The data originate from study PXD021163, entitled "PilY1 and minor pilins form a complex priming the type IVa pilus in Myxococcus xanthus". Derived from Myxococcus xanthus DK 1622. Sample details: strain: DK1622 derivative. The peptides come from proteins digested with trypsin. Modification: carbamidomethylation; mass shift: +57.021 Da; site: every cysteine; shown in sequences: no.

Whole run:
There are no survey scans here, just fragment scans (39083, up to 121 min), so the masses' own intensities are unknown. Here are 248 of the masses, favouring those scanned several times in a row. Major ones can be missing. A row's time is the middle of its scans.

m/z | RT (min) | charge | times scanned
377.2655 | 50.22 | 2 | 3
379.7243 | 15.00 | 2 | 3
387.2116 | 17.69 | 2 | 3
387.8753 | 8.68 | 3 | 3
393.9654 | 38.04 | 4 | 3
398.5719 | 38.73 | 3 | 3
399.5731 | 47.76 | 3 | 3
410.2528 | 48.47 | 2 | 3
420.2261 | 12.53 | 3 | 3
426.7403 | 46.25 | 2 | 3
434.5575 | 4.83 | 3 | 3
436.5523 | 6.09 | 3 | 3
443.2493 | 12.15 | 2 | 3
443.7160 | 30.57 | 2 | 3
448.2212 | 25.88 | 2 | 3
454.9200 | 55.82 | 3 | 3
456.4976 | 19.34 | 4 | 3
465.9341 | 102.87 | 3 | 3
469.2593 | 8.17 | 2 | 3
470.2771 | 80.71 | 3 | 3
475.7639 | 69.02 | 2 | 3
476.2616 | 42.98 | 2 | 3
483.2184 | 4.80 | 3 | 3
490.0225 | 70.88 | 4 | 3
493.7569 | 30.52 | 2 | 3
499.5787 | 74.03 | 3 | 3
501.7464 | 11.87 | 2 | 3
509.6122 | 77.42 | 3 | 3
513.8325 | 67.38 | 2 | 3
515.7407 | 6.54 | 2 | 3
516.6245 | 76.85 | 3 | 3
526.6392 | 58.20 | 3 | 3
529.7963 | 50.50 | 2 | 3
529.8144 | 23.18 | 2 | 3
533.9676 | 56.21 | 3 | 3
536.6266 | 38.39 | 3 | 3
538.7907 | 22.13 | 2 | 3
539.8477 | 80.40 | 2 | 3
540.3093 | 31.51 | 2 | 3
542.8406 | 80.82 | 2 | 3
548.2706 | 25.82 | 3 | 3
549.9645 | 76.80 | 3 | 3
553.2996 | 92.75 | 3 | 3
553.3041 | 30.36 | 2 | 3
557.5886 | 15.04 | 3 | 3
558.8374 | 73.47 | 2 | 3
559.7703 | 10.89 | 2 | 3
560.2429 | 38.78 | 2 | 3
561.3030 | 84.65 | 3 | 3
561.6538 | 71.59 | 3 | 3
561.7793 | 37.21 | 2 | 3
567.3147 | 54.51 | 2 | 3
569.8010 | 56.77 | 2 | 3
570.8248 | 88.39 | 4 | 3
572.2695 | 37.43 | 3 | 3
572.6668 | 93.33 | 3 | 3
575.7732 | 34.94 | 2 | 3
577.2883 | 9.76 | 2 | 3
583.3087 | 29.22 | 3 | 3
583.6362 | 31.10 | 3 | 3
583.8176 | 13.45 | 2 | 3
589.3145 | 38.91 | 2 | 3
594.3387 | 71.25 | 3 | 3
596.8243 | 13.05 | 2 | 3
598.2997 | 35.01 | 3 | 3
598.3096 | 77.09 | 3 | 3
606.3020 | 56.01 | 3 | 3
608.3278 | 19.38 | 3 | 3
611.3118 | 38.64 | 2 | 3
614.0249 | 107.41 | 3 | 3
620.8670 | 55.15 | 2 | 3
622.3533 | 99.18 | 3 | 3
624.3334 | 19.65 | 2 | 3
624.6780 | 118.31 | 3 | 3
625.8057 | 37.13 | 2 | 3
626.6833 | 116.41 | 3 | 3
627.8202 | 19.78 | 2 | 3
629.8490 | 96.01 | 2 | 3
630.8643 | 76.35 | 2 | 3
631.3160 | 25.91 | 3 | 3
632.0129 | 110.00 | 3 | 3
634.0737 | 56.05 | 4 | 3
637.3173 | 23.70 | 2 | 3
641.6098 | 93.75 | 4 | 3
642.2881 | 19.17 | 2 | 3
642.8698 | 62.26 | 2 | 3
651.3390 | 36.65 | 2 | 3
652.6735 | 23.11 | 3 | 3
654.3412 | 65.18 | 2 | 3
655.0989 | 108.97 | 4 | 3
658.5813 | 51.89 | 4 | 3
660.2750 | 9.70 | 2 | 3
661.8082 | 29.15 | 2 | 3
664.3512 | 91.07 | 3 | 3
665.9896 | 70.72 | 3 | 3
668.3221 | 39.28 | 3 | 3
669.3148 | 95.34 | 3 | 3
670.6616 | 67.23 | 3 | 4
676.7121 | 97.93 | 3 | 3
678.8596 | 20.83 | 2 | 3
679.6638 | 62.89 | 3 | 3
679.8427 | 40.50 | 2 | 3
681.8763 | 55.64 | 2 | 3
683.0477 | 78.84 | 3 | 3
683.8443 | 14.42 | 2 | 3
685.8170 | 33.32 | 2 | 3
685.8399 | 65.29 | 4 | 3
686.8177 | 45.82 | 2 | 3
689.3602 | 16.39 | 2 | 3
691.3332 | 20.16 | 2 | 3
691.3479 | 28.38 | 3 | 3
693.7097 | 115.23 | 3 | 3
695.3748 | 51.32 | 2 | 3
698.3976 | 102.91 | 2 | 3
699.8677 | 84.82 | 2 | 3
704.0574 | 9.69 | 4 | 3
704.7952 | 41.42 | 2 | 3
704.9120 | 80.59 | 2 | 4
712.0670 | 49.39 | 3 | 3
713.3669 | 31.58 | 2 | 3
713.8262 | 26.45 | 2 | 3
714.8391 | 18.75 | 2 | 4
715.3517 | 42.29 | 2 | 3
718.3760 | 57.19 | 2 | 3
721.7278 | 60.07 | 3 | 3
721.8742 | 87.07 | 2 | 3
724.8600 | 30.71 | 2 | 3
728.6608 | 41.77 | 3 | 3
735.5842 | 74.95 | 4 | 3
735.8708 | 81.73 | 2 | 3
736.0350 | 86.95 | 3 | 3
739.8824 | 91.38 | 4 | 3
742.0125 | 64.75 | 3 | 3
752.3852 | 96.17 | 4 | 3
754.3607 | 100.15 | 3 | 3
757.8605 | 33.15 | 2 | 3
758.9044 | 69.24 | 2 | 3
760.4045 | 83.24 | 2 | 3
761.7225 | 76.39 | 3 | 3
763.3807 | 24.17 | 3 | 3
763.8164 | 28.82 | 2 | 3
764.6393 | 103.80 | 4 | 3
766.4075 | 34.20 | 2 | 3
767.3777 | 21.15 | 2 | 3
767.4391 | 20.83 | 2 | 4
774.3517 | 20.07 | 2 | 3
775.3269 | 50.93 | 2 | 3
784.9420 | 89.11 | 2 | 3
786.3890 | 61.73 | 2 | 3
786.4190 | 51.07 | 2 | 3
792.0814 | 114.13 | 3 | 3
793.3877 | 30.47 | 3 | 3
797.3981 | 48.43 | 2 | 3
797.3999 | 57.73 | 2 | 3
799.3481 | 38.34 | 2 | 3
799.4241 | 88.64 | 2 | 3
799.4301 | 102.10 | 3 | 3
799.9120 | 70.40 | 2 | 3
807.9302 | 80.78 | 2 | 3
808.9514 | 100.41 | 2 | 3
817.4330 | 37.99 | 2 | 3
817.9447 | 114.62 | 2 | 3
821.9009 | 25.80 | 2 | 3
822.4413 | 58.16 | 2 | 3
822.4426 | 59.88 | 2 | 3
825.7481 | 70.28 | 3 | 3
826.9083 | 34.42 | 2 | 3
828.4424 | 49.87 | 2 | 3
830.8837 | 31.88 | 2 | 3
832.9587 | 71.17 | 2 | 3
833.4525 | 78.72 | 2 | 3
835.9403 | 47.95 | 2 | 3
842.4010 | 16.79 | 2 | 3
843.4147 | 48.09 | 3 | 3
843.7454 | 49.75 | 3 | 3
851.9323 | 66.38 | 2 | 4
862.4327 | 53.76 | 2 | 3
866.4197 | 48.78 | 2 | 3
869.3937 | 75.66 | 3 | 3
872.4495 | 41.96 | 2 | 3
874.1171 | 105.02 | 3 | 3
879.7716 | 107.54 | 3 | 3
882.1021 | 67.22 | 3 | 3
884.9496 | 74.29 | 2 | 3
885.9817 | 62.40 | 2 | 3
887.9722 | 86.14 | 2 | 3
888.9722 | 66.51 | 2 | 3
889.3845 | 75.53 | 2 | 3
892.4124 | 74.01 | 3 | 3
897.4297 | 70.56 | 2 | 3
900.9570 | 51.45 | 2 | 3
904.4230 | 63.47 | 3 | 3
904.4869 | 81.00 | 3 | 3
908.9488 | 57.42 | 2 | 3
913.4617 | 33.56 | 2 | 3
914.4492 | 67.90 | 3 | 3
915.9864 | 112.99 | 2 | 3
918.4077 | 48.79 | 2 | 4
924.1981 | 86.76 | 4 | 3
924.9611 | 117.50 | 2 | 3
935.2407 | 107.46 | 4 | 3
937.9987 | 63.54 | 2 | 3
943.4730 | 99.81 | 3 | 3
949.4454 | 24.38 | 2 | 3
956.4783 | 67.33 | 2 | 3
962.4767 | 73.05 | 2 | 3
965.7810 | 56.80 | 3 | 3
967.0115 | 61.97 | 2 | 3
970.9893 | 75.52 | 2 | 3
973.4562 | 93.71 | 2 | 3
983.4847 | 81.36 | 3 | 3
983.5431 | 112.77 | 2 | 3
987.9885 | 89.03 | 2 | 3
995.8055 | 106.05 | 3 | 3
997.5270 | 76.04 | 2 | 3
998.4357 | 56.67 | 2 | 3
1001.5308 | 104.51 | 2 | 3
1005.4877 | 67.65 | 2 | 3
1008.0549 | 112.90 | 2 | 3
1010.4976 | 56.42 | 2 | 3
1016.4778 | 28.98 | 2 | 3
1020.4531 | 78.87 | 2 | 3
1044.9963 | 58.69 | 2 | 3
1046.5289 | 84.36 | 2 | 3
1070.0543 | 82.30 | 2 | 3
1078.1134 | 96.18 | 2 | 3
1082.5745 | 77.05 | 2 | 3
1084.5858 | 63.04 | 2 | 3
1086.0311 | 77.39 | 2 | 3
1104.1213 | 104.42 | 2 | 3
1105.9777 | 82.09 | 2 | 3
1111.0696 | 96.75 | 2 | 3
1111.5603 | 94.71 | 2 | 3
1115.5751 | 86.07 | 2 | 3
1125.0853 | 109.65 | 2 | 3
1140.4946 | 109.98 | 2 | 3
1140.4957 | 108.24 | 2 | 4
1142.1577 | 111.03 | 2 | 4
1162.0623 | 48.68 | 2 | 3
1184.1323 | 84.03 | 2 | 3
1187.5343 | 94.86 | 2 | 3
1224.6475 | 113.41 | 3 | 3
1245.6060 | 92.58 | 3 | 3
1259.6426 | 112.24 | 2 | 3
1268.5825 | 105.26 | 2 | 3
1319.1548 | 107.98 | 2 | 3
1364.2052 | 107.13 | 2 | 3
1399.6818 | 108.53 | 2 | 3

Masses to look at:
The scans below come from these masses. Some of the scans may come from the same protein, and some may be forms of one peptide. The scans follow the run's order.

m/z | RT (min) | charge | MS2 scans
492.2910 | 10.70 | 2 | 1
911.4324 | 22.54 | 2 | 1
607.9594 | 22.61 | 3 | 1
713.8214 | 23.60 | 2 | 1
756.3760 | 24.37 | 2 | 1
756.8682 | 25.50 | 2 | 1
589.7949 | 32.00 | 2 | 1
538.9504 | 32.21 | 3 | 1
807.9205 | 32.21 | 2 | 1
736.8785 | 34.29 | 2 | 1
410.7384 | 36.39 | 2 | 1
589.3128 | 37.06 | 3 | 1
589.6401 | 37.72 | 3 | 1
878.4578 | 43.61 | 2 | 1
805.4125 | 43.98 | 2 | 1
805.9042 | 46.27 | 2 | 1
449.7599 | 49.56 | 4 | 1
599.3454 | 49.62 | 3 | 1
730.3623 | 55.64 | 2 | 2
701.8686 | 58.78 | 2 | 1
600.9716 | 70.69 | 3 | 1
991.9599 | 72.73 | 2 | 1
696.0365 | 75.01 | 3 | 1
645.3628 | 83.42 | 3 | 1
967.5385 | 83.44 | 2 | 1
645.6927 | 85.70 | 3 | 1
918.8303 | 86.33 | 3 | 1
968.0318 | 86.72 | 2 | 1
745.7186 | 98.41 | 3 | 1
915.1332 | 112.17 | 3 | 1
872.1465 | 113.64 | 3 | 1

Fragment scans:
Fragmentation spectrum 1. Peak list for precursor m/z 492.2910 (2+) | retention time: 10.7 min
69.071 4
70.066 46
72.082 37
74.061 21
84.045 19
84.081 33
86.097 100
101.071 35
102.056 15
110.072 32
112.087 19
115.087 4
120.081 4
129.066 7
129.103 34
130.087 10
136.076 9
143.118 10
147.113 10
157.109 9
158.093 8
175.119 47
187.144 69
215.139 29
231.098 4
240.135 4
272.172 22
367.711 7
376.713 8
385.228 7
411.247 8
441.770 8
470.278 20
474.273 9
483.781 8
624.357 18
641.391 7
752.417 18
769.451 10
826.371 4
Putative IDs:
1) TLQNVRPR (medium)
2) TIQNVRPR (very low)
The sequence fits with Ile and with Leu.
Protein: Conserved domain protein (MXAN_2850, Q1D8G2)
Annotation for the first candidate: 86.10 immonium L/I; 187.14 a2; 175.12 y1; 70.07 immonium P; 72.08 immonium V; 101.07 immonium Q; 215.14 b2; 272.17 y2; 74.06 a1; 84.05 immonium Q-NH3; 112.09 immonium R-NH3; 624.36 y5-NH3; 752.42 y6-NH3; 769.45 y6; 157.11 y1-H2O; 483.78 prec-NH3 2+; 441.77 y7 2+; 411.25 y3-NH3; 158.09 y1-NH3; 376.71 y6-NH3 2+; 385.23 y6 2+; 641.39 y5

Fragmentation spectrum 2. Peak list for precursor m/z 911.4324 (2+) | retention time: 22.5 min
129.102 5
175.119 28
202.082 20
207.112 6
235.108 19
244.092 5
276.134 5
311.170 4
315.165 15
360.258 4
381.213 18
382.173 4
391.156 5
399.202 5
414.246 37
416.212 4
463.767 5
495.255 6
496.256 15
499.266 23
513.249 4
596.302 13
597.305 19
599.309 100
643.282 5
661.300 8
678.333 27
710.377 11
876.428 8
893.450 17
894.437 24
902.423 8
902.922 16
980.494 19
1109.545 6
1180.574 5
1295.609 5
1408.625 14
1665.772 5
Putative IDs:
1) AYFQDAEGGQGQRPAAR (fairly high)
Protein: Phenylalanine--tRNA ligase beta subunit (pheT, Q1D6D9)
Annotation: 599.31 y12 2+; 414.25 y4; 175.12 y1; 499.27 y10 2+; 235.11 b2; 980.49 y10-NH3; 902.92 prec-NH3 2+; 1408.63 b13; 902.42 prec-H2O 2+; 1109.55 y11-NH3; 207.11 a2; 1295.61 y13-NH3; 1180.57 y12-NH3; 244.09 internal-QD; 276.13 internal-FQ; 382.17 b3

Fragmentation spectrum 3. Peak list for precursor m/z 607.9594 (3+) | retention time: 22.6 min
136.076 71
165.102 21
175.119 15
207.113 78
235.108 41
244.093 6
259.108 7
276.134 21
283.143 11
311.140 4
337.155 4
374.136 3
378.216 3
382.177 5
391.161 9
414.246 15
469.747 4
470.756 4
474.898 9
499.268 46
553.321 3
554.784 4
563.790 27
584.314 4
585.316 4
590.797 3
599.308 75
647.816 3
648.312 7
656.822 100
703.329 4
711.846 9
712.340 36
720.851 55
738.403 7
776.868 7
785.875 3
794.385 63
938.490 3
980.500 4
The same neutral mass as scan 2, in a different charge state and at about the same time. The peaks in common include that scan's b2, b3, y1, y4, y10 2+ and y12 2+.
Putative IDs:
1) AYFQDAEGGQGQRPAAR (high)
Protein: Phenylalanine--tRNA ligase beta subunit (pheT, Q1D6D9)
Annotation: 656.82 y13 2+; 207.11 a2; 599.31 y12 2+; 136.08 immonium Y; 794.39 y15 2+; 720.85 y14 2+; 499.27 y10 2+; 235.11 b2; 712.34 y14-NH3 2+; 563.79 y11 2+; 276.13 internal-FQ; 414.25 y4; 175.12 y1; 283.14 internal-YF-CO; 711.85 y14-H2O 2+; 391.16 internal-FQD; 648.31 y13-NH3 2+; 738.40 y7-NH3; 244.09 internal-QD; 382.18 b3; 311.14 internal-YF; 470.76 y9 2+; 980.50 y10-NH3; 554.78 y11-H2O 2+; 785.88 y15-NH3 2+; 378.22 y7 2+; 590.80 y12-NH3 2+; 553.32 y5-NH3; 647.82 y13-H2O 2+

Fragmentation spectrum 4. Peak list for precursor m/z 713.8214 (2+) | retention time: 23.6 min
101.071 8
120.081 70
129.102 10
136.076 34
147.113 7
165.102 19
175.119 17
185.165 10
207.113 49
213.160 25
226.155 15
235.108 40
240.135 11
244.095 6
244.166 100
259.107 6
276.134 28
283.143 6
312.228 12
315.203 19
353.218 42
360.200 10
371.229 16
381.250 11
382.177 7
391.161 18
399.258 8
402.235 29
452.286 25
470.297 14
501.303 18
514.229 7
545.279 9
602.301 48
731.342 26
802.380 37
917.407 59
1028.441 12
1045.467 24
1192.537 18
Against scan 2, the neutral mass is about 395.22 Da lighter. Recurring here: that scan's b2, b3 and y1.
Putative IDs:
1) AYFQDAEGGQGQR (high)
Protein: Phenylalanine--tRNA ligase beta subunit (pheT, Q1D6D9)
Annotation: 120.08 immonium F; 917.41 y9; 207.11 a2; 602.30 y6; 235.11 b2; 802.38 y8; 136.08 immonium Y; 276.13 internal-FQ; 731.34 y7; 1045.47 y10; 1192.54 y11; 391.16 internal-FQD; 175.12 y1; 1028.44 y10-NH3; 360.20 y3; 545.28 y5; 101.07 immonium Q; 382.18 b3; 514.23 y10-H2O 2+; 244.10 internal-QD

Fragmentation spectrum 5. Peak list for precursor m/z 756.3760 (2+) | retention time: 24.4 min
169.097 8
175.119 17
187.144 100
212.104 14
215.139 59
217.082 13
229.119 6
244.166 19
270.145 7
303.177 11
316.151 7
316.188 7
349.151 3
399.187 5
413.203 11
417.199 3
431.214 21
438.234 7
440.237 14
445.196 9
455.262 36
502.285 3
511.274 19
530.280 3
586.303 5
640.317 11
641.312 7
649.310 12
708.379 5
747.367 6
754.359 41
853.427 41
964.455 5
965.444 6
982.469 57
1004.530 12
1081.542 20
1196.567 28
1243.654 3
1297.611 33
Putative IDs:
1) TLTDVEVNEAHQR (high)
Protein: Phenylalanine--tRNA ligase beta subunit (pheT, Q1D6D9)
Annotation: 187.14 a2; 215.14 b2; 982.47 y8; 853.43 y7; 754.36 y6; 1297.61 y11; 1196.57 y10; 431.21 b4; 1081.54 y9; 511.27 y4; 175.12 y1; 440.24 y3; 217.08 internal-TD; 649.31 y11 2+; 640.32 y5; 303.18 y2; 413.20 b4-H2O; 445.20 internal-TDVE; 316.15 internal-TDV; 316.19 b3; 641.31 b6-H2O; 965.44 y8-NH3; 747.37 prec-H2O 2+; 229.12 internal-VE; 964.46 y8-H2O; 530.28 b5; 502.29 a5

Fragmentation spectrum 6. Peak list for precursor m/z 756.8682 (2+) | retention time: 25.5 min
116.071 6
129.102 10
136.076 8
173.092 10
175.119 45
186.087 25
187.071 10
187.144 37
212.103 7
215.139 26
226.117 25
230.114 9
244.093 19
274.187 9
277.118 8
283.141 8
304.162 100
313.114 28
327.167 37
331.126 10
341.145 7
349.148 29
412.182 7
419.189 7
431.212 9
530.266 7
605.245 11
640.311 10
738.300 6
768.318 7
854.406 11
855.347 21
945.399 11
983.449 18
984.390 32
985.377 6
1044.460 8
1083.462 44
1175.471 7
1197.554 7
Relative to scan 5, the neutral mass is about 0.98 Da heavier. Shared peaks include that scan's b2, b4, y1 and y5. Shifted by that mass: that scan's y7 to 854.41, y8 to 983.45, y10 to 1197.55.
Putative IDs:
1) TLTDVEVN(+0.98)EAHQR (fairly high)
Protein: Phenylalanine--tRNA ligase beta subunit (pheT, Q1D6D9)
Annotation: 175.12 y1; 187.14 a2; 215.14 b2; 983.45 y8; 854.41 y7; 640.31 y5; 431.21 b4; 1197.55 y10; 419.19 y7-NH3 2+

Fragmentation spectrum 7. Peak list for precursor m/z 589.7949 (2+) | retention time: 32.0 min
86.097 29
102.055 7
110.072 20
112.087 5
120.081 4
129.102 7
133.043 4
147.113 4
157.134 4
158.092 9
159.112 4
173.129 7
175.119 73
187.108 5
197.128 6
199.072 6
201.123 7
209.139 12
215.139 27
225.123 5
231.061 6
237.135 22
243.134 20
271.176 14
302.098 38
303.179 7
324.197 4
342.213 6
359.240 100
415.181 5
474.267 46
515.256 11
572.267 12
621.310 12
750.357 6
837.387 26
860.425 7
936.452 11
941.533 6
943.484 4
Putative IDs:
1) ELVSEGNFQR (high)
Protein: Conserved domain protein (MXAN_2850, Q1D8G2)
Annotation: 175.12 y1; 86.10 immonium L/I; 215.14 a2; 837.39 y7; 243.13 b2; 621.31 y5; 936.45 y8; 158.09 y1-NH3; 303.18 y2; 102.06 a1; 750.36 y6; 225.12 b2-H2O; 112.09 immonium R-NH3; 120.08 immonium F; 324.20 b3-H2O

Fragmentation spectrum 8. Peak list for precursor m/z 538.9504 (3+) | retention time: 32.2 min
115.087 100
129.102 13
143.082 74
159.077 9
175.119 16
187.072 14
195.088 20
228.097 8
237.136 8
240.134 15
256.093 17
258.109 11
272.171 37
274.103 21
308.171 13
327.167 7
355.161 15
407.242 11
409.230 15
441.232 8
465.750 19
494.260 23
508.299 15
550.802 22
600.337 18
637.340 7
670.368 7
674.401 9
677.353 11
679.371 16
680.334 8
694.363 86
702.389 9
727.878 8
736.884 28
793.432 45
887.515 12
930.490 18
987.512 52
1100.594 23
Putative IDs:
1) AADGTVLGHVGEVHPR (high)
Protein: Phenylalanine--tRNA ligase beta subunit (pheT, Q1D6D9)
Annotation: 115.09 a2; 694.36 y6; 143.08 b2; 987.51 y9; 793.43 y7; 272.17 y2; 736.88 y14 2+; 494.26 y9 2+; 1100.59 y10; 550.80 y10 2+; 274.10 internal-DGT; 195.09 internal-GH; 465.75 y8 2+; 930.49 y8; 600.34 y11 2+; 256.09 internal-DGT-H2O; 679.37 y13 2+; 175.12 y1; 409.23 y3; 508.30 y4; 187.07 internal-AD; 308.17 internal-LGH; 258.11 b3; 407.24 internal-VLGH; 159.08 internal-GT; 237.14 internal-HV; 727.88 y14-H2O 2+; 637.34 y5; 670.37 y13-H2O 2+

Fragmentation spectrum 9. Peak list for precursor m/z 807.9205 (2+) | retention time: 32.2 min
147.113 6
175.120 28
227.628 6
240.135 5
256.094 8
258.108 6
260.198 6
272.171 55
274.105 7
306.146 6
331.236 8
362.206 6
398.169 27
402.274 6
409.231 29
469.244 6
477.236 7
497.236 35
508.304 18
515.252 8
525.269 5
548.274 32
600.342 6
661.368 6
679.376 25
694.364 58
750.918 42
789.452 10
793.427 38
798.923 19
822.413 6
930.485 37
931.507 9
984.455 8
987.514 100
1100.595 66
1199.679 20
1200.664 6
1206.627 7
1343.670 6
The same neutral mass as scan 8, at another charge and at about the same time. Recurring here: scan 8's y4, y6, y7, y8, y9, y10, y11 2+ and y13 2+.
Putative IDs:
1) AADGTVLGHVGEVHPR (high)
Protein: Phenylalanine--tRNA ligase beta subunit (pheT, Q1D6D9)
Annotation: 987.51 y9; 1100.60 y10; 694.36 y6; 272.17 y2; 793.43 y7; 930.49 y8; 497.24 b6-H2O; 409.23 y3; 175.12 y1; 398.17 b5-H2O; 679.38 y13 2+; 1199.68 y11; 798.92 prec-H2O 2+; 508.30 y4; 256.09 internal-DGT-H2O; 515.25 b6; 1206.63 b13; 274.11 internal-DGT; 1343.67 b14; 822.41 b9; 258.11 b3; 600.34 y11 2+

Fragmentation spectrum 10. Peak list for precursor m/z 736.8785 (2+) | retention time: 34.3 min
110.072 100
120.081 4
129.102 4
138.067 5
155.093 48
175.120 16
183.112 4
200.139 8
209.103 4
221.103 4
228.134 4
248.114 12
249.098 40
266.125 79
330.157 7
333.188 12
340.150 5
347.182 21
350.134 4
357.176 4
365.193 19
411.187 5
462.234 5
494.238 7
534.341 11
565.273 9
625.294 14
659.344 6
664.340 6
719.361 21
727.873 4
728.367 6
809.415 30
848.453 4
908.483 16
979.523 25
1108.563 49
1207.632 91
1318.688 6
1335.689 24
Putative IDs:
1) HQVEAVAIYETGR (high)
Protein: Phenylalanine--tRNA ligase beta subunit (pheT, Q1D6D9)
Annotation: 110.07 immonium H; 1207.63 y11; 266.13 b2; 1108.56 y10; 249.10 b2-NH3; 809.42 y7; 979.52 y9; 1335.69 y12; 347.18 b3-H2O; 365.19 b3; 908.48 y8; 175.12 y1; 625.29 y5; 248.11 b2-H2O; 333.19 y3; 565.27 b5; 200.14 internal-QV-CO; 494.24 b4; 659.34 y12-H2O 2+; 664.34 b6; 728.37 prec-NH3 2+; 462.23 y4; 357.18 internal-QVE; 727.87 prec-H2O 2+; 228.13 internal-QV

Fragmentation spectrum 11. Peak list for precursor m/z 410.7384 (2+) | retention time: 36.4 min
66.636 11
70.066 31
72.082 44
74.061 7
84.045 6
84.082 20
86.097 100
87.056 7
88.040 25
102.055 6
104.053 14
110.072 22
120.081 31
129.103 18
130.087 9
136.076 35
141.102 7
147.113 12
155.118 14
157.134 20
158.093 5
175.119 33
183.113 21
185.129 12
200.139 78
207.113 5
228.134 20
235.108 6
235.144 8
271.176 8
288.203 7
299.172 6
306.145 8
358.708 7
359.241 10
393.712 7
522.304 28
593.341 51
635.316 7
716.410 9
Putative IDs:
1) NLAYALR (high)
Protein: Phenylalanine--tRNA ligase beta subunit (pheT, Q1D6D9)
Annotation: 86.10 immonium L/I; 200.14 a2; 593.34 y5; 136.08 immonium Y; 175.12 y1; 522.30 y4; 228.13 b2; 157.13 internal-LA-CO; 185.13 internal-LA; 359.24 y3; 271.18 a3; 306.15 internal-AYA; 87.06 a1; 288.20 y2; 235.11 internal-AY; 299.17 b3; 158.09 y1-NH3; 207.11 internal-AY-CO

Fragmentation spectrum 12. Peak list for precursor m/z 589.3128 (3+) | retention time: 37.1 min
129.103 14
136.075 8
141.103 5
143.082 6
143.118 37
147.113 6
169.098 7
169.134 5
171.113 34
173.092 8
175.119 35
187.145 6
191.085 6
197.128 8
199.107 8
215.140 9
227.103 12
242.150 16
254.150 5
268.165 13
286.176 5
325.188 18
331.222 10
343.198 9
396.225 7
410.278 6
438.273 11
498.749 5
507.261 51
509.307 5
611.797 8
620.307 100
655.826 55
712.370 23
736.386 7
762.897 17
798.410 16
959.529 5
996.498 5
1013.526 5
Putative IDs:
1) GLATLAPEPANAEAERR (high)
Protein: Phenylalanine--tRNA ligase beta subunit (pheT, Q1D6D9)
Annotation: 620.31 y11 2+; 655.83 y12 2+; 507.26 y9 2+; 143.12 a2; 175.12 y1; 171.11 b2; 712.37 y13 2+; 325.19 b4-H2O; 762.90 y14 2+; 798.41 y15 2+; 242.15 b3; 268.17 internal-LAT-H2O; 227.10 internal-PE; 438.27 b5-H2O; 331.22 y2; 215.14 internal-TL; 343.20 b4; 199.11 internal-PE-CO; 173.09 internal-AT; 611.80 y11-NH3 2+; 197.13 internal-TL-H2O; 169.10 internal-AP; 187.15 internal-TL-CO; 141.10 internal-AP-CO; 286.18 internal-LAT; 498.75 y9-NH3 2+; 509.31 b6-H2O

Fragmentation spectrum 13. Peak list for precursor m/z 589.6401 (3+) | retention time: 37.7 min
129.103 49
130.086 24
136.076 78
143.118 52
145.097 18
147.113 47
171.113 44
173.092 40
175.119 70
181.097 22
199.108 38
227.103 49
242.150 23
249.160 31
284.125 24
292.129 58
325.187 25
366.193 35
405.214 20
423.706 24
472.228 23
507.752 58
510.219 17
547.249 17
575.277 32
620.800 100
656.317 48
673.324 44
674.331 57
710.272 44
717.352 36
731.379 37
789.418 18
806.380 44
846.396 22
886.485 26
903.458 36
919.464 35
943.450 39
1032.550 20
Against scan 12, the neutral mass is about 0.98 Da heavier. The peaks in common include that scan's b2, b3 and y1. Shifted by that mass, divided by the ion's charge: scan 12's y9 2+ to 507.75, y11 2+ to 620.80, y12 2+ to 656.32.
Putative IDs:
1) GLATLAPEPAN(+0.98)AEAERR (high)
Protein: Phenylalanine--tRNA ligase beta subunit (pheT, Q1D6D9)
Annotation: 620.80 y11 2+; 175.12 y1; 507.75 y9 2+; 143.12 a2; 656.32 y12 2+; 171.11 b2; 731.38 y6; 366.19 y6 2+; 325.19 b4-H2O; 423.71 y7 2+; 284.13 internal-PAN(+0.98); 242.15 b3; 510.22 internal-PEPAN(+0.98)

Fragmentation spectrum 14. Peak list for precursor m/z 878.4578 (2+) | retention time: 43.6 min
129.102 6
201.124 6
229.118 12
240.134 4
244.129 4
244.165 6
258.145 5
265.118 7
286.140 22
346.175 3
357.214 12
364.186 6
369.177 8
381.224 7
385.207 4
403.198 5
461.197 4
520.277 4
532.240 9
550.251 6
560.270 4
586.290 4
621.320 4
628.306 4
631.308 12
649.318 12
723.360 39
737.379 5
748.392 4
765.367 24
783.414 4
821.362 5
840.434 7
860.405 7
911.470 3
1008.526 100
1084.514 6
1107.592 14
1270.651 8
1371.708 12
Putative IDs:
1) VEGVTYVPAGPAAYHPK (high)
Protein: Phenylalanine--tRNA ligase beta subunit (pheT, Q1D6D9)
Annotation: 1008.53 y10; 286.14 b3; 1107.59 y11; 649.32 b6; 1371.71 y13; 631.31 b6-H2O; 229.12 b2; 357.21 a4; 1270.65 y12; 840.43 y8; 381.22 y3; 265.12 internal-TY; 364.19 internal-VTY; 201.12 a2; 244.17 y2; 129.10 y1-H2O; 258.15 a3; 403.20 internal-PAAY; 621.32 a6; 240.13 internal-PAA; 385.21 b4; 783.41 y7; 748.39 b7; 346.18 internal-VTY-H2O; 911.47 y9

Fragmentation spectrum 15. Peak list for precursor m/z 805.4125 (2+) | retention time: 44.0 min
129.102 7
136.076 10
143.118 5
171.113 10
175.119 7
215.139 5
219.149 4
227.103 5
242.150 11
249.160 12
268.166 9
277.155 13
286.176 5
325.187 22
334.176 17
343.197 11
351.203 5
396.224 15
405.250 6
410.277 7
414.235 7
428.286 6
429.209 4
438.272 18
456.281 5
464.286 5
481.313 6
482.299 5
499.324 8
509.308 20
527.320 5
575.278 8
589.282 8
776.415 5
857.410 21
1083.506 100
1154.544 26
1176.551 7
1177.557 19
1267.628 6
Relative to scan 12, this peptide measures about 156.11 Da lighter. Recurring here: that scan's b2, b3, b4 and y1. Moved by the same mass, divided by the ion's charge: that scan's y9 2+ to 429.21 (y8 2+ here).
Putative IDs:
1) GLATLAPEPANAEAER (high)
Protein: Phenylalanine--tRNA ligase beta subunit (pheT, Q1D6D9)
Annotation: 1083.51 y10; 1154.54 y11; 325.19 b4-H2O; 857.41 y8; 509.31 b6-H2O; 438.27 b5-H2O; 343.20 b4; 242.15 b3; 171.11 b2; 268.17 internal-LAT-H2O; 575.28 y5; 499.32 a6; 175.12 y1; 428.29 a5; 1267.63 y12; 456.28 b5; 227.10 internal-PE; 143.12 a2; 527.32 b6; 215.14 internal-TL; 286.18 internal-LAT; 429.21 y8 2+

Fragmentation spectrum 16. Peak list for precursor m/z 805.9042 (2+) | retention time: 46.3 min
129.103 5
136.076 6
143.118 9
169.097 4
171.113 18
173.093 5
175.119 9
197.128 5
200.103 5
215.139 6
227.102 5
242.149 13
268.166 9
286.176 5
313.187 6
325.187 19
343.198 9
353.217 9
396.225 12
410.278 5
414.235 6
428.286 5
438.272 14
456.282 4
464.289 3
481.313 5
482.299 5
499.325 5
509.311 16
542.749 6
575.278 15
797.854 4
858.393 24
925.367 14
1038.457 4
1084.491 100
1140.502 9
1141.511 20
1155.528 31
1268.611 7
Relative to scan 15, this peptide measures about 0.98 Da heavier. Shared peaks include scan 15's b2, b3, b4, b5, y1 and y5. Shifted by that mass: scan 15's y8 to 858.39, y10 to 1084.49, y11 to 1155.53, y12 to 1268.61.
Putative IDs:
1) GLATLAPEPAN(+0.98)AEAER (fairly high)
Protein: Phenylalanine--tRNA ligase beta subunit (pheT, Q1D6D9)
Annotation: 1084.49 y10; 1155.53 y11; 858.39 y8; 325.19 b4-H2O; 171.11 b2; 509.31 b6-H2O; 575.28 y5; 438.27 b5-H2O; 242.15 b3; 175.12 y1; 268.17 internal-LAT-H2O; 343.20 b4; 143.12 a2; 1268.61 y12; 215.14 internal-TL; 542.75 y10 2+; 286.18 internal-LAT; 197.13 internal-TL-H2O; 173.09 internal-AT; 428.29 a5; 227.10 internal-PE; 456.28 b5; 169.10 internal-AP

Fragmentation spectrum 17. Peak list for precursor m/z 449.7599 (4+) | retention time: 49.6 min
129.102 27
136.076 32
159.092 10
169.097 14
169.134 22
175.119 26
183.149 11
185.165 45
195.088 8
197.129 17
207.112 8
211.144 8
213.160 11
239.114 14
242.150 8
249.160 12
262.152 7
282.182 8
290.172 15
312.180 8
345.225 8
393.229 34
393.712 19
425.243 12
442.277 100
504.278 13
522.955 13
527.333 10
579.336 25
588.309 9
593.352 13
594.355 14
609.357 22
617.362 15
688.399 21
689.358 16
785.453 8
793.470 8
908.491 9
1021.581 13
Putative IDs:
1) VLQTHPVLDTLHPGLR (high)
Protein: Conserved domain protein (MXAN_2850, Q1D8G2)
Annotation: 442.28 y4; 185.17 a2; 175.12 y1; 169.13 internal-PV-CO; 197.13 internal-PV; 290.17 y5 2+; 239.11 internal-TH; 1021.58 y9; 425.24 b4-NH3; 213.16 b2; 908.49 y8; 242.15 internal-LQ; 793.47 y7; 345.23 y3

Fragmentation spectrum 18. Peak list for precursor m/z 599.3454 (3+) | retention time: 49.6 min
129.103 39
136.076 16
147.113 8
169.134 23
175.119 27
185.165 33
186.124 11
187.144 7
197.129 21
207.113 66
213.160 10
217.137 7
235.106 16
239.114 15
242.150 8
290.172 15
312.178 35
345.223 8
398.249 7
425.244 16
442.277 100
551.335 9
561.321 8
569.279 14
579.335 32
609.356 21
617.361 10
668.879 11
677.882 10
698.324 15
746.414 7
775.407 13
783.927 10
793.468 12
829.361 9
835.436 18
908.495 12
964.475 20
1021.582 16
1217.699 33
Same neutral mass as scan 17, at another charge and at about the same time. Recurring here: scan 17's b2, y1, y3, y4, y7, y8 and y9.
Putative IDs:
1) VLQTHPVLDTLHPGLR (high)
Protein: Conserved domain protein (MXAN_2850, Q1D8G2)
Annotation: 442.28 y4; 185.17 a2; 1217.70 b11; 579.34 b5; 175.12 y1; 169.13 internal-PV-CO; 197.13 internal-PV; 609.36 b11 2+; 1021.58 y9; 425.24 b4-NH3; 290.17 b5 2+; 239.11 internal-TH; 908.50 y8; 793.47 y7; 668.88 b12-H2O 2+; 213.16 b2; 677.88 b12 2+; 783.93 y14-NH3 2+; 551.34 a5; 242.15 internal-LQ; 561.32 b5-H2O; 345.22 y3; 746.41 b14-NH3 2+

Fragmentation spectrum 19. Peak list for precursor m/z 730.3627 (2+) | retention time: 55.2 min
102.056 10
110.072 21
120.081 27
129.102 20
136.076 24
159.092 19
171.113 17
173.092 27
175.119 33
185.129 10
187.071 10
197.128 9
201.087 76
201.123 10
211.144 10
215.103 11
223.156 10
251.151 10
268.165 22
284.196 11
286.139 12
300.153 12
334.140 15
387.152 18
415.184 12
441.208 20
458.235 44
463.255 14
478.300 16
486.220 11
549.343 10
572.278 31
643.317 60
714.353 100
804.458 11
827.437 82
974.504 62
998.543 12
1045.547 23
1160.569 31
Putative IDs:
1) AEVDAFLAANPGER (high)
Protein: Conserved domain protein (MXAN_2850, Q1D8G2)
Annotation: 714.35 y7; 827.44 y8; 201.09 b2; 974.50 y9; 643.32 y6; 458.24 y4; 175.12 y1; 572.28 y5; 1160.57 y11; 120.08 immonium F; 173.09 a2; 1045.55 y10; 441.21 y4-NH3; 334.14 internal-DAF; 415.18 b4; 300.15 b3; 286.14 internal-VDA; 215.10 internal-VD; 486.22 b5; 102.06 immonium E; 187.07 internal-DA; 185.13 internal-LA

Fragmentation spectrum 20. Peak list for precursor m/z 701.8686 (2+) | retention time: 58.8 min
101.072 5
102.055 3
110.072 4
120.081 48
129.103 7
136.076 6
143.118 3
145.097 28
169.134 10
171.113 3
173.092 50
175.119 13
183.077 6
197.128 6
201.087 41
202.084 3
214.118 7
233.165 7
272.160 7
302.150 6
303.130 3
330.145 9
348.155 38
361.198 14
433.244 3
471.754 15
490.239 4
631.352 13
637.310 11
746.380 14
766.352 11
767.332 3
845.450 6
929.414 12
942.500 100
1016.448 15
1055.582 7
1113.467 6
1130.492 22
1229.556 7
Putative IDs:
1) EAFLPVDAQVSAR (high)
Protein: Conserved domain protein (MXAN_2850, Q1D8G2)
Annotation: 942.50 y9; 173.09 a2; 120.08 immonium F; 201.09 b2; 348.16 b3; 471.75 y9 2+; 746.38 y7; 631.35 y6; 175.12 y1; 169.13 internal-PV-CO; 330.15 b3-H2O; 1055.58 y10; 845.45 y8; 183.08 b2-H2O; 197.13 internal-PV; 101.07 immonium Q; 102.06 a1

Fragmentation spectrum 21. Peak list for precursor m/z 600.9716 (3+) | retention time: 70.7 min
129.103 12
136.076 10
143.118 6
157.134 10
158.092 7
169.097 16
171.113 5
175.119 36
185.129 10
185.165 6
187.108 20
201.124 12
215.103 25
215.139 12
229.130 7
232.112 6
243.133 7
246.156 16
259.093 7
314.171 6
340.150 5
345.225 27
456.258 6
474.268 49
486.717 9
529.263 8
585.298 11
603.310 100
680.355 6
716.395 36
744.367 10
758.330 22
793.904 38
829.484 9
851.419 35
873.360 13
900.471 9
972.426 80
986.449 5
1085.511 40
Putative IDs:
1) VDVEREEDLLEEVAR (high)
Protein: Phenylalanine--tRNA ligase beta subunit (pheT, Q1D6D9)
Annotation: 603.31 y5; 972.43 b8; 474.27 y4; 1085.51 b9; 793.90 y13 2+; 716.40 y6; 175.12 y1; 851.42 y14 2+; 345.23 y3; 215.10 b2; 187.11 a2; 246.16 y2; 215.14 internal-LE-CO; 585.30 y5-H2O; 744.37 y12 2+; 486.72 b8 2+; 829.48 y7; 243.13 internal-LE; 158.09 y1-NH3; 259.09 internal-EE; 229.13 y2-NH3; 314.17 b3; 456.26 y4-H2O; 143.12 internal-VA-CO; 171.11 internal-VA

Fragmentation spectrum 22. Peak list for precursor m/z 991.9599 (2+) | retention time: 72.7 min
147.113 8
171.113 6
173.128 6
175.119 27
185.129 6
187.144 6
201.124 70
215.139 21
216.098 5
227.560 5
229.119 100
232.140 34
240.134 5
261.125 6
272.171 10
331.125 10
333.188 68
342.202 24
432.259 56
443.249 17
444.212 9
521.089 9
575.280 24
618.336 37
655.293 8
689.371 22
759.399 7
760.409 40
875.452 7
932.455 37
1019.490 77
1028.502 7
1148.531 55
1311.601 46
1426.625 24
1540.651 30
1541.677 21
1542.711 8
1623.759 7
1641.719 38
Putative IDs:
1) DLLTNDYESGDAAWVTGR (high)
Protein: Conserved domain protein (MXAN_2850, Q1D8G2)
Annotation: 229.12 b2; 1019.49 y10; 201.12 a2; 333.19 y3; 432.26 y4; 1148.53 y11; 1311.60 y12; 760.41 y7; 1641.72 y15; 618.34 y5; 932.46 y9; 232.14 y2; 1540.65 y14; 175.12 y1; 1426.63 y13; 342.20 b3; 689.37 y6; 215.14 internal-LT; 443.25 b4; 331.13 internal-TND; 444.21 internal-LTND; 655.29 b6-NH3; 187.14 internal-LT-CO; 216.10 internal-TN

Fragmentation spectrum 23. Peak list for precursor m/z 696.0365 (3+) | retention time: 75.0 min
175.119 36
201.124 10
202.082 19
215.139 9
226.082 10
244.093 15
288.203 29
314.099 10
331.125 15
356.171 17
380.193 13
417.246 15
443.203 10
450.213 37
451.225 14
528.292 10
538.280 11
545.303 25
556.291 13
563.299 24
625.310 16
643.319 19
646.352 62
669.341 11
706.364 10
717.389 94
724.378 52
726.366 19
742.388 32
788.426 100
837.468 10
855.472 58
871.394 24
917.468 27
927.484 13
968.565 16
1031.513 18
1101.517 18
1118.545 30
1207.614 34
Putative IDs:
1) AFHSLSVLLSNEAATQELR (high)
Protein: Conserved domain protein (MXAN_2850, Q1D8G2)
Annotation: 788.43 y7; 717.39 y6; 646.35 y5; 855.47 b8; 724.38 b7-H2O; 175.12 y1; 742.39 b7; 1118.55 y10; 288.20 y2; 917.47 y8; 545.30 y4; 202.08 internal-SN; 643.32 b6; 1101.52 y10-NH3; 1031.51 y9; 356.17 b3; 968.57 b9; 625.31 b6-H2O; 417.25 y3; 331.13 internal-SNE; 244.09 internal-NE; 556.29 b5; 538.28 b5-H2O; 443.20 b4; 201.12 internal-SL; 226.08 internal-NE-H2O; 837.47 b8-H2O; 528.29 a5
Likely also present: LEHAFASDPSSAAYKPLAEAYLSMGR (4+), giving 380.19 b3; 450.21 y4; 563.30 y5; 871.39 b8; 1207.61 y11

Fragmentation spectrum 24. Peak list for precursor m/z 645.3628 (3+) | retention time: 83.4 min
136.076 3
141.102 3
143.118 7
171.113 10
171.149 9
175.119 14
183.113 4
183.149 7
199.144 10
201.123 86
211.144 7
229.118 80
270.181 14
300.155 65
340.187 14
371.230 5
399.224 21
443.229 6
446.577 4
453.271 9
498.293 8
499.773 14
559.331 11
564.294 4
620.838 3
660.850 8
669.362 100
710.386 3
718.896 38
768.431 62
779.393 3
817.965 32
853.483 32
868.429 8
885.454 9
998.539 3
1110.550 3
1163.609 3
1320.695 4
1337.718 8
Putative IDs:
1) DLAVVVPLELPNDEVRR (high)
Protein: Phenylalanine--tRNA ligase beta subunit (pheT, Q1D6D9)
Annotation: 669.36 y11 2+; 201.12 a2; 229.12 b2; 300.16 b3; 768.43 y13 2+; 718.90 y12 2+; 817.97 y14 2+; 853.48 y15 2+; 399.22 b4; 340.19 internal-PLE; 270.18 internal-AVV; 175.12 y1; 499.77 y8 2+; 559.33 y4; 171.11 internal-AV; 199.14 internal-VV; 171.15 internal-VV-CO; 885.45 y7; 453.27 internal-PLEL; 868.43 y7-NH3; 660.85 y11-NH3 2+; 498.29 b5; 1337.72 y11; 183.15 internal-PL-CO; 211.14 internal-PL; 143.12 internal-AV-CO; 443.23 y7 2+; 371.23 a4; 1320.70 y11-NH3; 564.29 y9 2+; 998.54 y8; 620.84 y10 2+; 710.39 y12-NH3 2+; 1110.55 y9-NH3

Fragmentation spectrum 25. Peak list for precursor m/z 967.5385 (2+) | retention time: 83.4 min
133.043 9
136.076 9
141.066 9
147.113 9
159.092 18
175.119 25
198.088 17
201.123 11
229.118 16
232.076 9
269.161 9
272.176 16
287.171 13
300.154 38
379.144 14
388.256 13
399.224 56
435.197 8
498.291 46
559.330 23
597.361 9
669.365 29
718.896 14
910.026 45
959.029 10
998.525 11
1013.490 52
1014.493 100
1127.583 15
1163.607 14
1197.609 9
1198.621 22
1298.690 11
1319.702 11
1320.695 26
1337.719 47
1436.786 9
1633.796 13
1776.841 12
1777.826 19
Same neutral mass as scan 24, at another charge and at about the same time. The peaks in common include scan 24's b3, b4, b5, y1, y4, y11, y11 2+ and y12 2+.
Putative IDs:
1) DLAVVVPLELPNDEVRR (high)
Protein: Phenylalanine--tRNA ligase beta subunit (pheT, Q1D6D9)
Annotation: 399.22 b4; 1337.72 y11; 498.29 b5; 910.03 y16 2+; 300.15 b3; 669.37 y11 2+; 1320.70 y11-NH3; 175.12 y1; 559.33 y4; 229.12 b2; 1127.58 y9; 718.90 y12 2+; 1319.70 y11-H2O; 201.12 a2; 959.03 prec-NH3 2+; 597.36 b6; 1436.79 y12

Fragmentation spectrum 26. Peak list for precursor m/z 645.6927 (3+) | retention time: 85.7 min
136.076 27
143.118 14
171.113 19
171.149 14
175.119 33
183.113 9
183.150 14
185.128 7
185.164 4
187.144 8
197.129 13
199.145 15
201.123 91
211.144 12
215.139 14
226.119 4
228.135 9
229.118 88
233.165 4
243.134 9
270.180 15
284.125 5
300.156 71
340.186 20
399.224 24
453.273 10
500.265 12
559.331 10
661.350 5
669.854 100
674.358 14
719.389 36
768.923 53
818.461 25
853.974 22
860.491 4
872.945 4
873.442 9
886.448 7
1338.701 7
Relative to scan 24, the neutral mass is about 0.99 Da heavier. Recurring here: that scan's b2, b3, b4, y1 and y4. Shifted by that mass, divided by the ion's charge: that scan's y8 2+ to 500.27, y11 to 1338.70, y11 2+ to 669.85, y12 2+ to 719.39, y13 2+ to 768.92.
Putative IDs:
1) DLAVVVPLELPN(+0.98)DEVRR (high)
Protein: Phenylalanine--tRNA ligase beta subunit (pheT, Q1D6D9)
Annotation: 669.85 y11 2+; 201.12 a2; 229.12 b2; 300.16 b3; 768.92 y13 2+; 719.39 y12 2+; 175.12 y1; 818.46 y14 2+; 399.22 b4; 853.97 y15 2+; 340.19 internal-PLE; 171.11 internal-AV; 270.18 internal-AVV; 199.15 internal-VV; 215.14 internal-LE-CO; 674.36 y5; 183.15 internal-PL-CO; 171.15 internal-VV-CO; 143.12 internal-AV-CO; 197.13 internal-VP; 211.14 internal-PL; 500.27 y8 2+; 453.27 internal-PLEL; 559.33 y4; 243.13 internal-LE; 185.13 internal-LA; 1338.70 y11

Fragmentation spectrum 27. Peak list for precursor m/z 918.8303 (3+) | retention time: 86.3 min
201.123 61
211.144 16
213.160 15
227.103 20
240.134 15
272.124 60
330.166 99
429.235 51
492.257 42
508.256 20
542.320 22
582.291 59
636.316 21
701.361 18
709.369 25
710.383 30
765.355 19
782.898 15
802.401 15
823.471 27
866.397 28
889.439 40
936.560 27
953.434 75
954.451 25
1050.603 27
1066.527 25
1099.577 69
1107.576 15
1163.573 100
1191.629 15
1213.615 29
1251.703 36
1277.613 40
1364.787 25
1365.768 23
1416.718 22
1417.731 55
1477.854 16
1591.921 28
Putative IDs:
1) SLEVLGGAEKPVALLNPLSTEQSVM(+15.99)R (high)
Protein: Phenylalanine--tRNA ligase beta subunit (pheT, Q1D6D9)
Annotation: 1163.57 y10; 330.17 b3; 953.43 y8; 1099.58 y10-CH4SO; 201.12 b2; 582.29 y10 2+; 429.24 b4; 1277.61 y11; 889.44 y8-CH4SO; 1251.70 b13; 1213.62 y11-CH4SO; 866.40 y7; 1591.92 b16; 1066.53 y9; 1364.79 b14; 542.32 b5; 636.32 y5; 508.26 y4; 765.36 y6; 701.36 y6-CH4SO; 1477.85 b15; 211.14 internal-PL; 802.40 y7-CH4SO; 213.16 internal-VL

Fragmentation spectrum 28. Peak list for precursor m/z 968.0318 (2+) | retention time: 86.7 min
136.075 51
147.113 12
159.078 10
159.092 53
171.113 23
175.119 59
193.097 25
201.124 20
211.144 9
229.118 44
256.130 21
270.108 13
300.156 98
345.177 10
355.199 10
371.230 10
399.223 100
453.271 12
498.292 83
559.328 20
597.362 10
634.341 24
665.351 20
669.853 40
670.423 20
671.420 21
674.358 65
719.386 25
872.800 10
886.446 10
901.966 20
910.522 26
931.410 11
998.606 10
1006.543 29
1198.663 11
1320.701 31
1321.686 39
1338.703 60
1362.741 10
Same neutral mass as scan 26, at another charge. The peaks in common include scan 26's b3, b4, y1, y4, y5, y11, y11 2+ and y12 2+.
Putative IDs:
1) DLAVVVPLELPN(+0.98)DEVRR (high)
Protein: Phenylalanine--tRNA ligase beta subunit (pheT, Q1D6D9)
Annotation: 399.22 b4; 300.16 b3; 498.29 b5; 674.36 y5; 1338.70 y11; 175.12 y1; 229.12 b2; 669.85 y11 2+; 1321.69 y11-NH3; 1320.70 y11-H2O; 910.52 y16 2+; 719.39 y12 2+; 171.11 internal-AV; 665.35 internal-PLELPN(+0.98); 201.12 a2; 559.33 y4; 453.27 internal-PLEL; 886.45 y7; 371.23 a4; 597.36 b6; 211.14 internal-PL

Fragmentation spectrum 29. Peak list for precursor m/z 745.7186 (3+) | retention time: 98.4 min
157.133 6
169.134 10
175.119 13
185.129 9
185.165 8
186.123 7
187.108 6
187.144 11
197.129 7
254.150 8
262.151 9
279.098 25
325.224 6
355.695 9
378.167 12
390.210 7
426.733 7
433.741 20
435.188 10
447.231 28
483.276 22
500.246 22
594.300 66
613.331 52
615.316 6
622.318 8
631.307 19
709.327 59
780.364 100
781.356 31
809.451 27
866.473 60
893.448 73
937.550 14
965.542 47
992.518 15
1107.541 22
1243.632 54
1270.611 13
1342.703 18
Putative IDs:
1) VREDIPVGVYDVIADFGQSR (high)
Protein: Conserved domain protein (MXAN_2850, Q1D8G2)
Annotation: 780.36 y7; 893.45 y8; 594.30 y5; 866.47 b8; 709.33 y6; 1243.63 b11; 613.33 b5; 965.54 b9; 447.23 y4; 809.45 b7; 279.10 internal-YD; 500.25 b4; 1107.54 y10; 483.28 b9 2+; 433.74 b8 2+; 631.31 internal-PVGVYD; 1342.70 b12; 992.52 y9; 937.55 a9; 1270.61 y11; 175.12 y1; 378.17 internal-VYD; 169.13 internal-PV-CO; 435.19 internal-GVYD; 185.13 internal-IA; 355.70 b6 2+; 262.15 y2; 622.32 b11 2+; 254.15 internal-PVG; 197.13 internal-PV; 390.21 y3; 157.13 internal-IA-CO

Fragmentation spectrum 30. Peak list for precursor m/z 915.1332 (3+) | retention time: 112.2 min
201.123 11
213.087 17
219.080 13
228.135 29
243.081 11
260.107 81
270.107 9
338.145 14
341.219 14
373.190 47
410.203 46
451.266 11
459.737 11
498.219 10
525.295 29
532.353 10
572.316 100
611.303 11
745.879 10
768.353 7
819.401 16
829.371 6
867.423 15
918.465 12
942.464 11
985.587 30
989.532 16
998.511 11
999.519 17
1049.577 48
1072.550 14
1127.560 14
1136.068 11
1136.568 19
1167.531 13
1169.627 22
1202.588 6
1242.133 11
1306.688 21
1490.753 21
Putative IDs:
1) MQLVQFNWFLEHGLLQADPQTAR via the M+1 peak (fairly high)
Protein: Conserved domain protein (MXAN_2850, Q1D8G2)
Annotation: 572.32 y5; 260.11 b2; 373.19 b3; 228.14 internal-VQ; 1169.63 y11; 1306.69 y12; 1136.57 y19 2+ 13C; 999.52 y9; 213.09 internal-DP; 1127.56 y19-NH3 2+; 341.22 internal-QLV; 243.08 b2-NH3; 998.51 y17 2+; 1136.07 y19 2+; 1242.13 y21 2+

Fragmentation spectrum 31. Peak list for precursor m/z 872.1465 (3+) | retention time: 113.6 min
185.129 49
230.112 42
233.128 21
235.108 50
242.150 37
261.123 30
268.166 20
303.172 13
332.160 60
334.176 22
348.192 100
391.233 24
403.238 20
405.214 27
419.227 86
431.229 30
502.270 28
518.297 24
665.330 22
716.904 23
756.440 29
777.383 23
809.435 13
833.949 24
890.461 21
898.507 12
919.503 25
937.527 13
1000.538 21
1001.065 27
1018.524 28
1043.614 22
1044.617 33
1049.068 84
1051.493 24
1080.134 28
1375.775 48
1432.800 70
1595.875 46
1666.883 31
Putative IDs:
1) ALYAVPYAVAYGPELVKAYGLVMR (high)
Protein: Conserved domain protein (MXAN_2850, Q1D8G2)
Annotation: 348.19 b3; 419.23 b4; 1049.07 b20 2+; 1432.80 y13; 332.16 internal-PYA; 235.11 internal-YA; 185.13 b2; 1375.78 y12; 1595.88 y14; 242.15 internal-AVA; 1666.88 y15; 261.12 internal-PY; 431.23 internal-YAVP; 502.27 internal-PYAVA; 405.21 internal-YAVA; 391.23 a4; 833.95 y15 2+; 518.30 b5; 716.90 y13 2+; 334.18 internal-YAV; 665.33 internal-PYAVAY; 1000.54 y18 2+; 233.13 internal-PY-CO; 268.17 internal-AVP; 809.44 y7; 937.53 y8

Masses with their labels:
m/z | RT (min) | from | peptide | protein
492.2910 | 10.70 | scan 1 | TLQNVRPR (I or L uncertain) | Conserved domain protein (Q1D8G2)
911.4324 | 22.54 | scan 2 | AYFQDAEGGQGQRPAAR | pheT
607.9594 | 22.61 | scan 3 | AYFQDAEGGQGQRPAAR | pheT
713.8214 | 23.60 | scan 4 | AYFQDAEGGQGQR | pheT
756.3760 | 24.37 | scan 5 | TLTDVEVNEAHQR | pheT
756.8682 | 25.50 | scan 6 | TLTDVEVN(+0.98)EAHQR | pheT
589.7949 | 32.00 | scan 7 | ELVSEGNFQR | Conserved domain protein (Q1D8G2)
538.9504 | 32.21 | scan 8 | AADGTVLGHVGEVHPR | pheT
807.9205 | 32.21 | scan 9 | AADGTVLGHVGEVHPR | pheT
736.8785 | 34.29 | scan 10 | HQVEAVAIYETGR | pheT
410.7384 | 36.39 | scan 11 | NLAYALR | pheT
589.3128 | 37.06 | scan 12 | GLATLAPEPANAEAERR | pheT
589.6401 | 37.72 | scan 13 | GLATLAPEPAN(+0.98)AEAERR | pheT
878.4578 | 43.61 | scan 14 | VEGVTYVPAGPAAYHPK | pheT
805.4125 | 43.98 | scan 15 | GLATLAPEPANAEAER | pheT
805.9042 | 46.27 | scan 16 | GLATLAPEPAN(+0.98)AEAER | pheT
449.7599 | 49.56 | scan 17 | VLQTHPVLDTLHPGLR | Conserved domain protein (Q1D8G2)
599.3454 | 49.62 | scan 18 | VLQTHPVLDTLHPGLR | Conserved domain protein (Q1D8G2)
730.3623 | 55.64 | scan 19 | AEVDAFLAANPGER | Conserved domain protein (Q1D8G2)
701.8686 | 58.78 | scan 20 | EAFLPVDAQVSAR | Conserved domain protein (Q1D8G2)
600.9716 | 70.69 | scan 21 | VDVEREEDLLEEVAR | pheT
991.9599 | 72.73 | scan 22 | DLLTNDYESGDAAWVTGR | Conserved domain protein (Q1D8G2)
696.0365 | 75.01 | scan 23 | AFHSLSVLLSNEAATQELR | Conserved domain protein (Q1D8G2)
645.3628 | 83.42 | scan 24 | DLAVVVPLELPNDEVRR | pheT
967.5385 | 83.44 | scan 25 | DLAVVVPLELPNDEVRR | pheT
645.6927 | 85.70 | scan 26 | DLAVVVPLELPN(+0.98)DEVRR | pheT
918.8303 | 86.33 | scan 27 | SLEVLGGAEKPVALLNPLSTEQSVM(+15.99)R | pheT
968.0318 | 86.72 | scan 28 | DLAVVVPLELPN(+0.98)DEVRR | pheT
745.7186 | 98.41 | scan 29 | VREDIPVGVYDVIADFGQSR | Conserved domain protein (Q1D8G2)
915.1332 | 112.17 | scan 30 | MQLVQFNWFLEHGLLQADPQTAR via the M+1 peak | Conserved domain protein (Q1D8G2)
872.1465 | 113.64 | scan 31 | ALYAVPYAVAYGPELVKAYGLVMR | Conserved domain protein (Q1D8G2)

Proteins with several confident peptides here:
- Scans 1, 7, 17, 18, 19, 20, 22, 23, 29, 30 and 31: 10 peptides of Conserved domain protein (MXAN_2850, Q1D8G2). These scans cover residues 146-158, 168-181, 205-220, 234-257, 279-296, 319-337, 358-377, 430-439, 509-516 and 524-546 of its 617 residues.
- Scans 2, 3, 4, 5, 6, 8, 9, 10, 11, 12, 13, 14, 15, 16, 21, 24, 25, 26, 27 and 28: 12 peptides of Phenylalanine--tRNA ligase beta subunit (pheT, Q1D6D9). These scans cover residues 466-480, 494-510, 533-558, 575-604, 648-664, 671-686, 729-745, 775-781 and 788-800 of its 815 residues.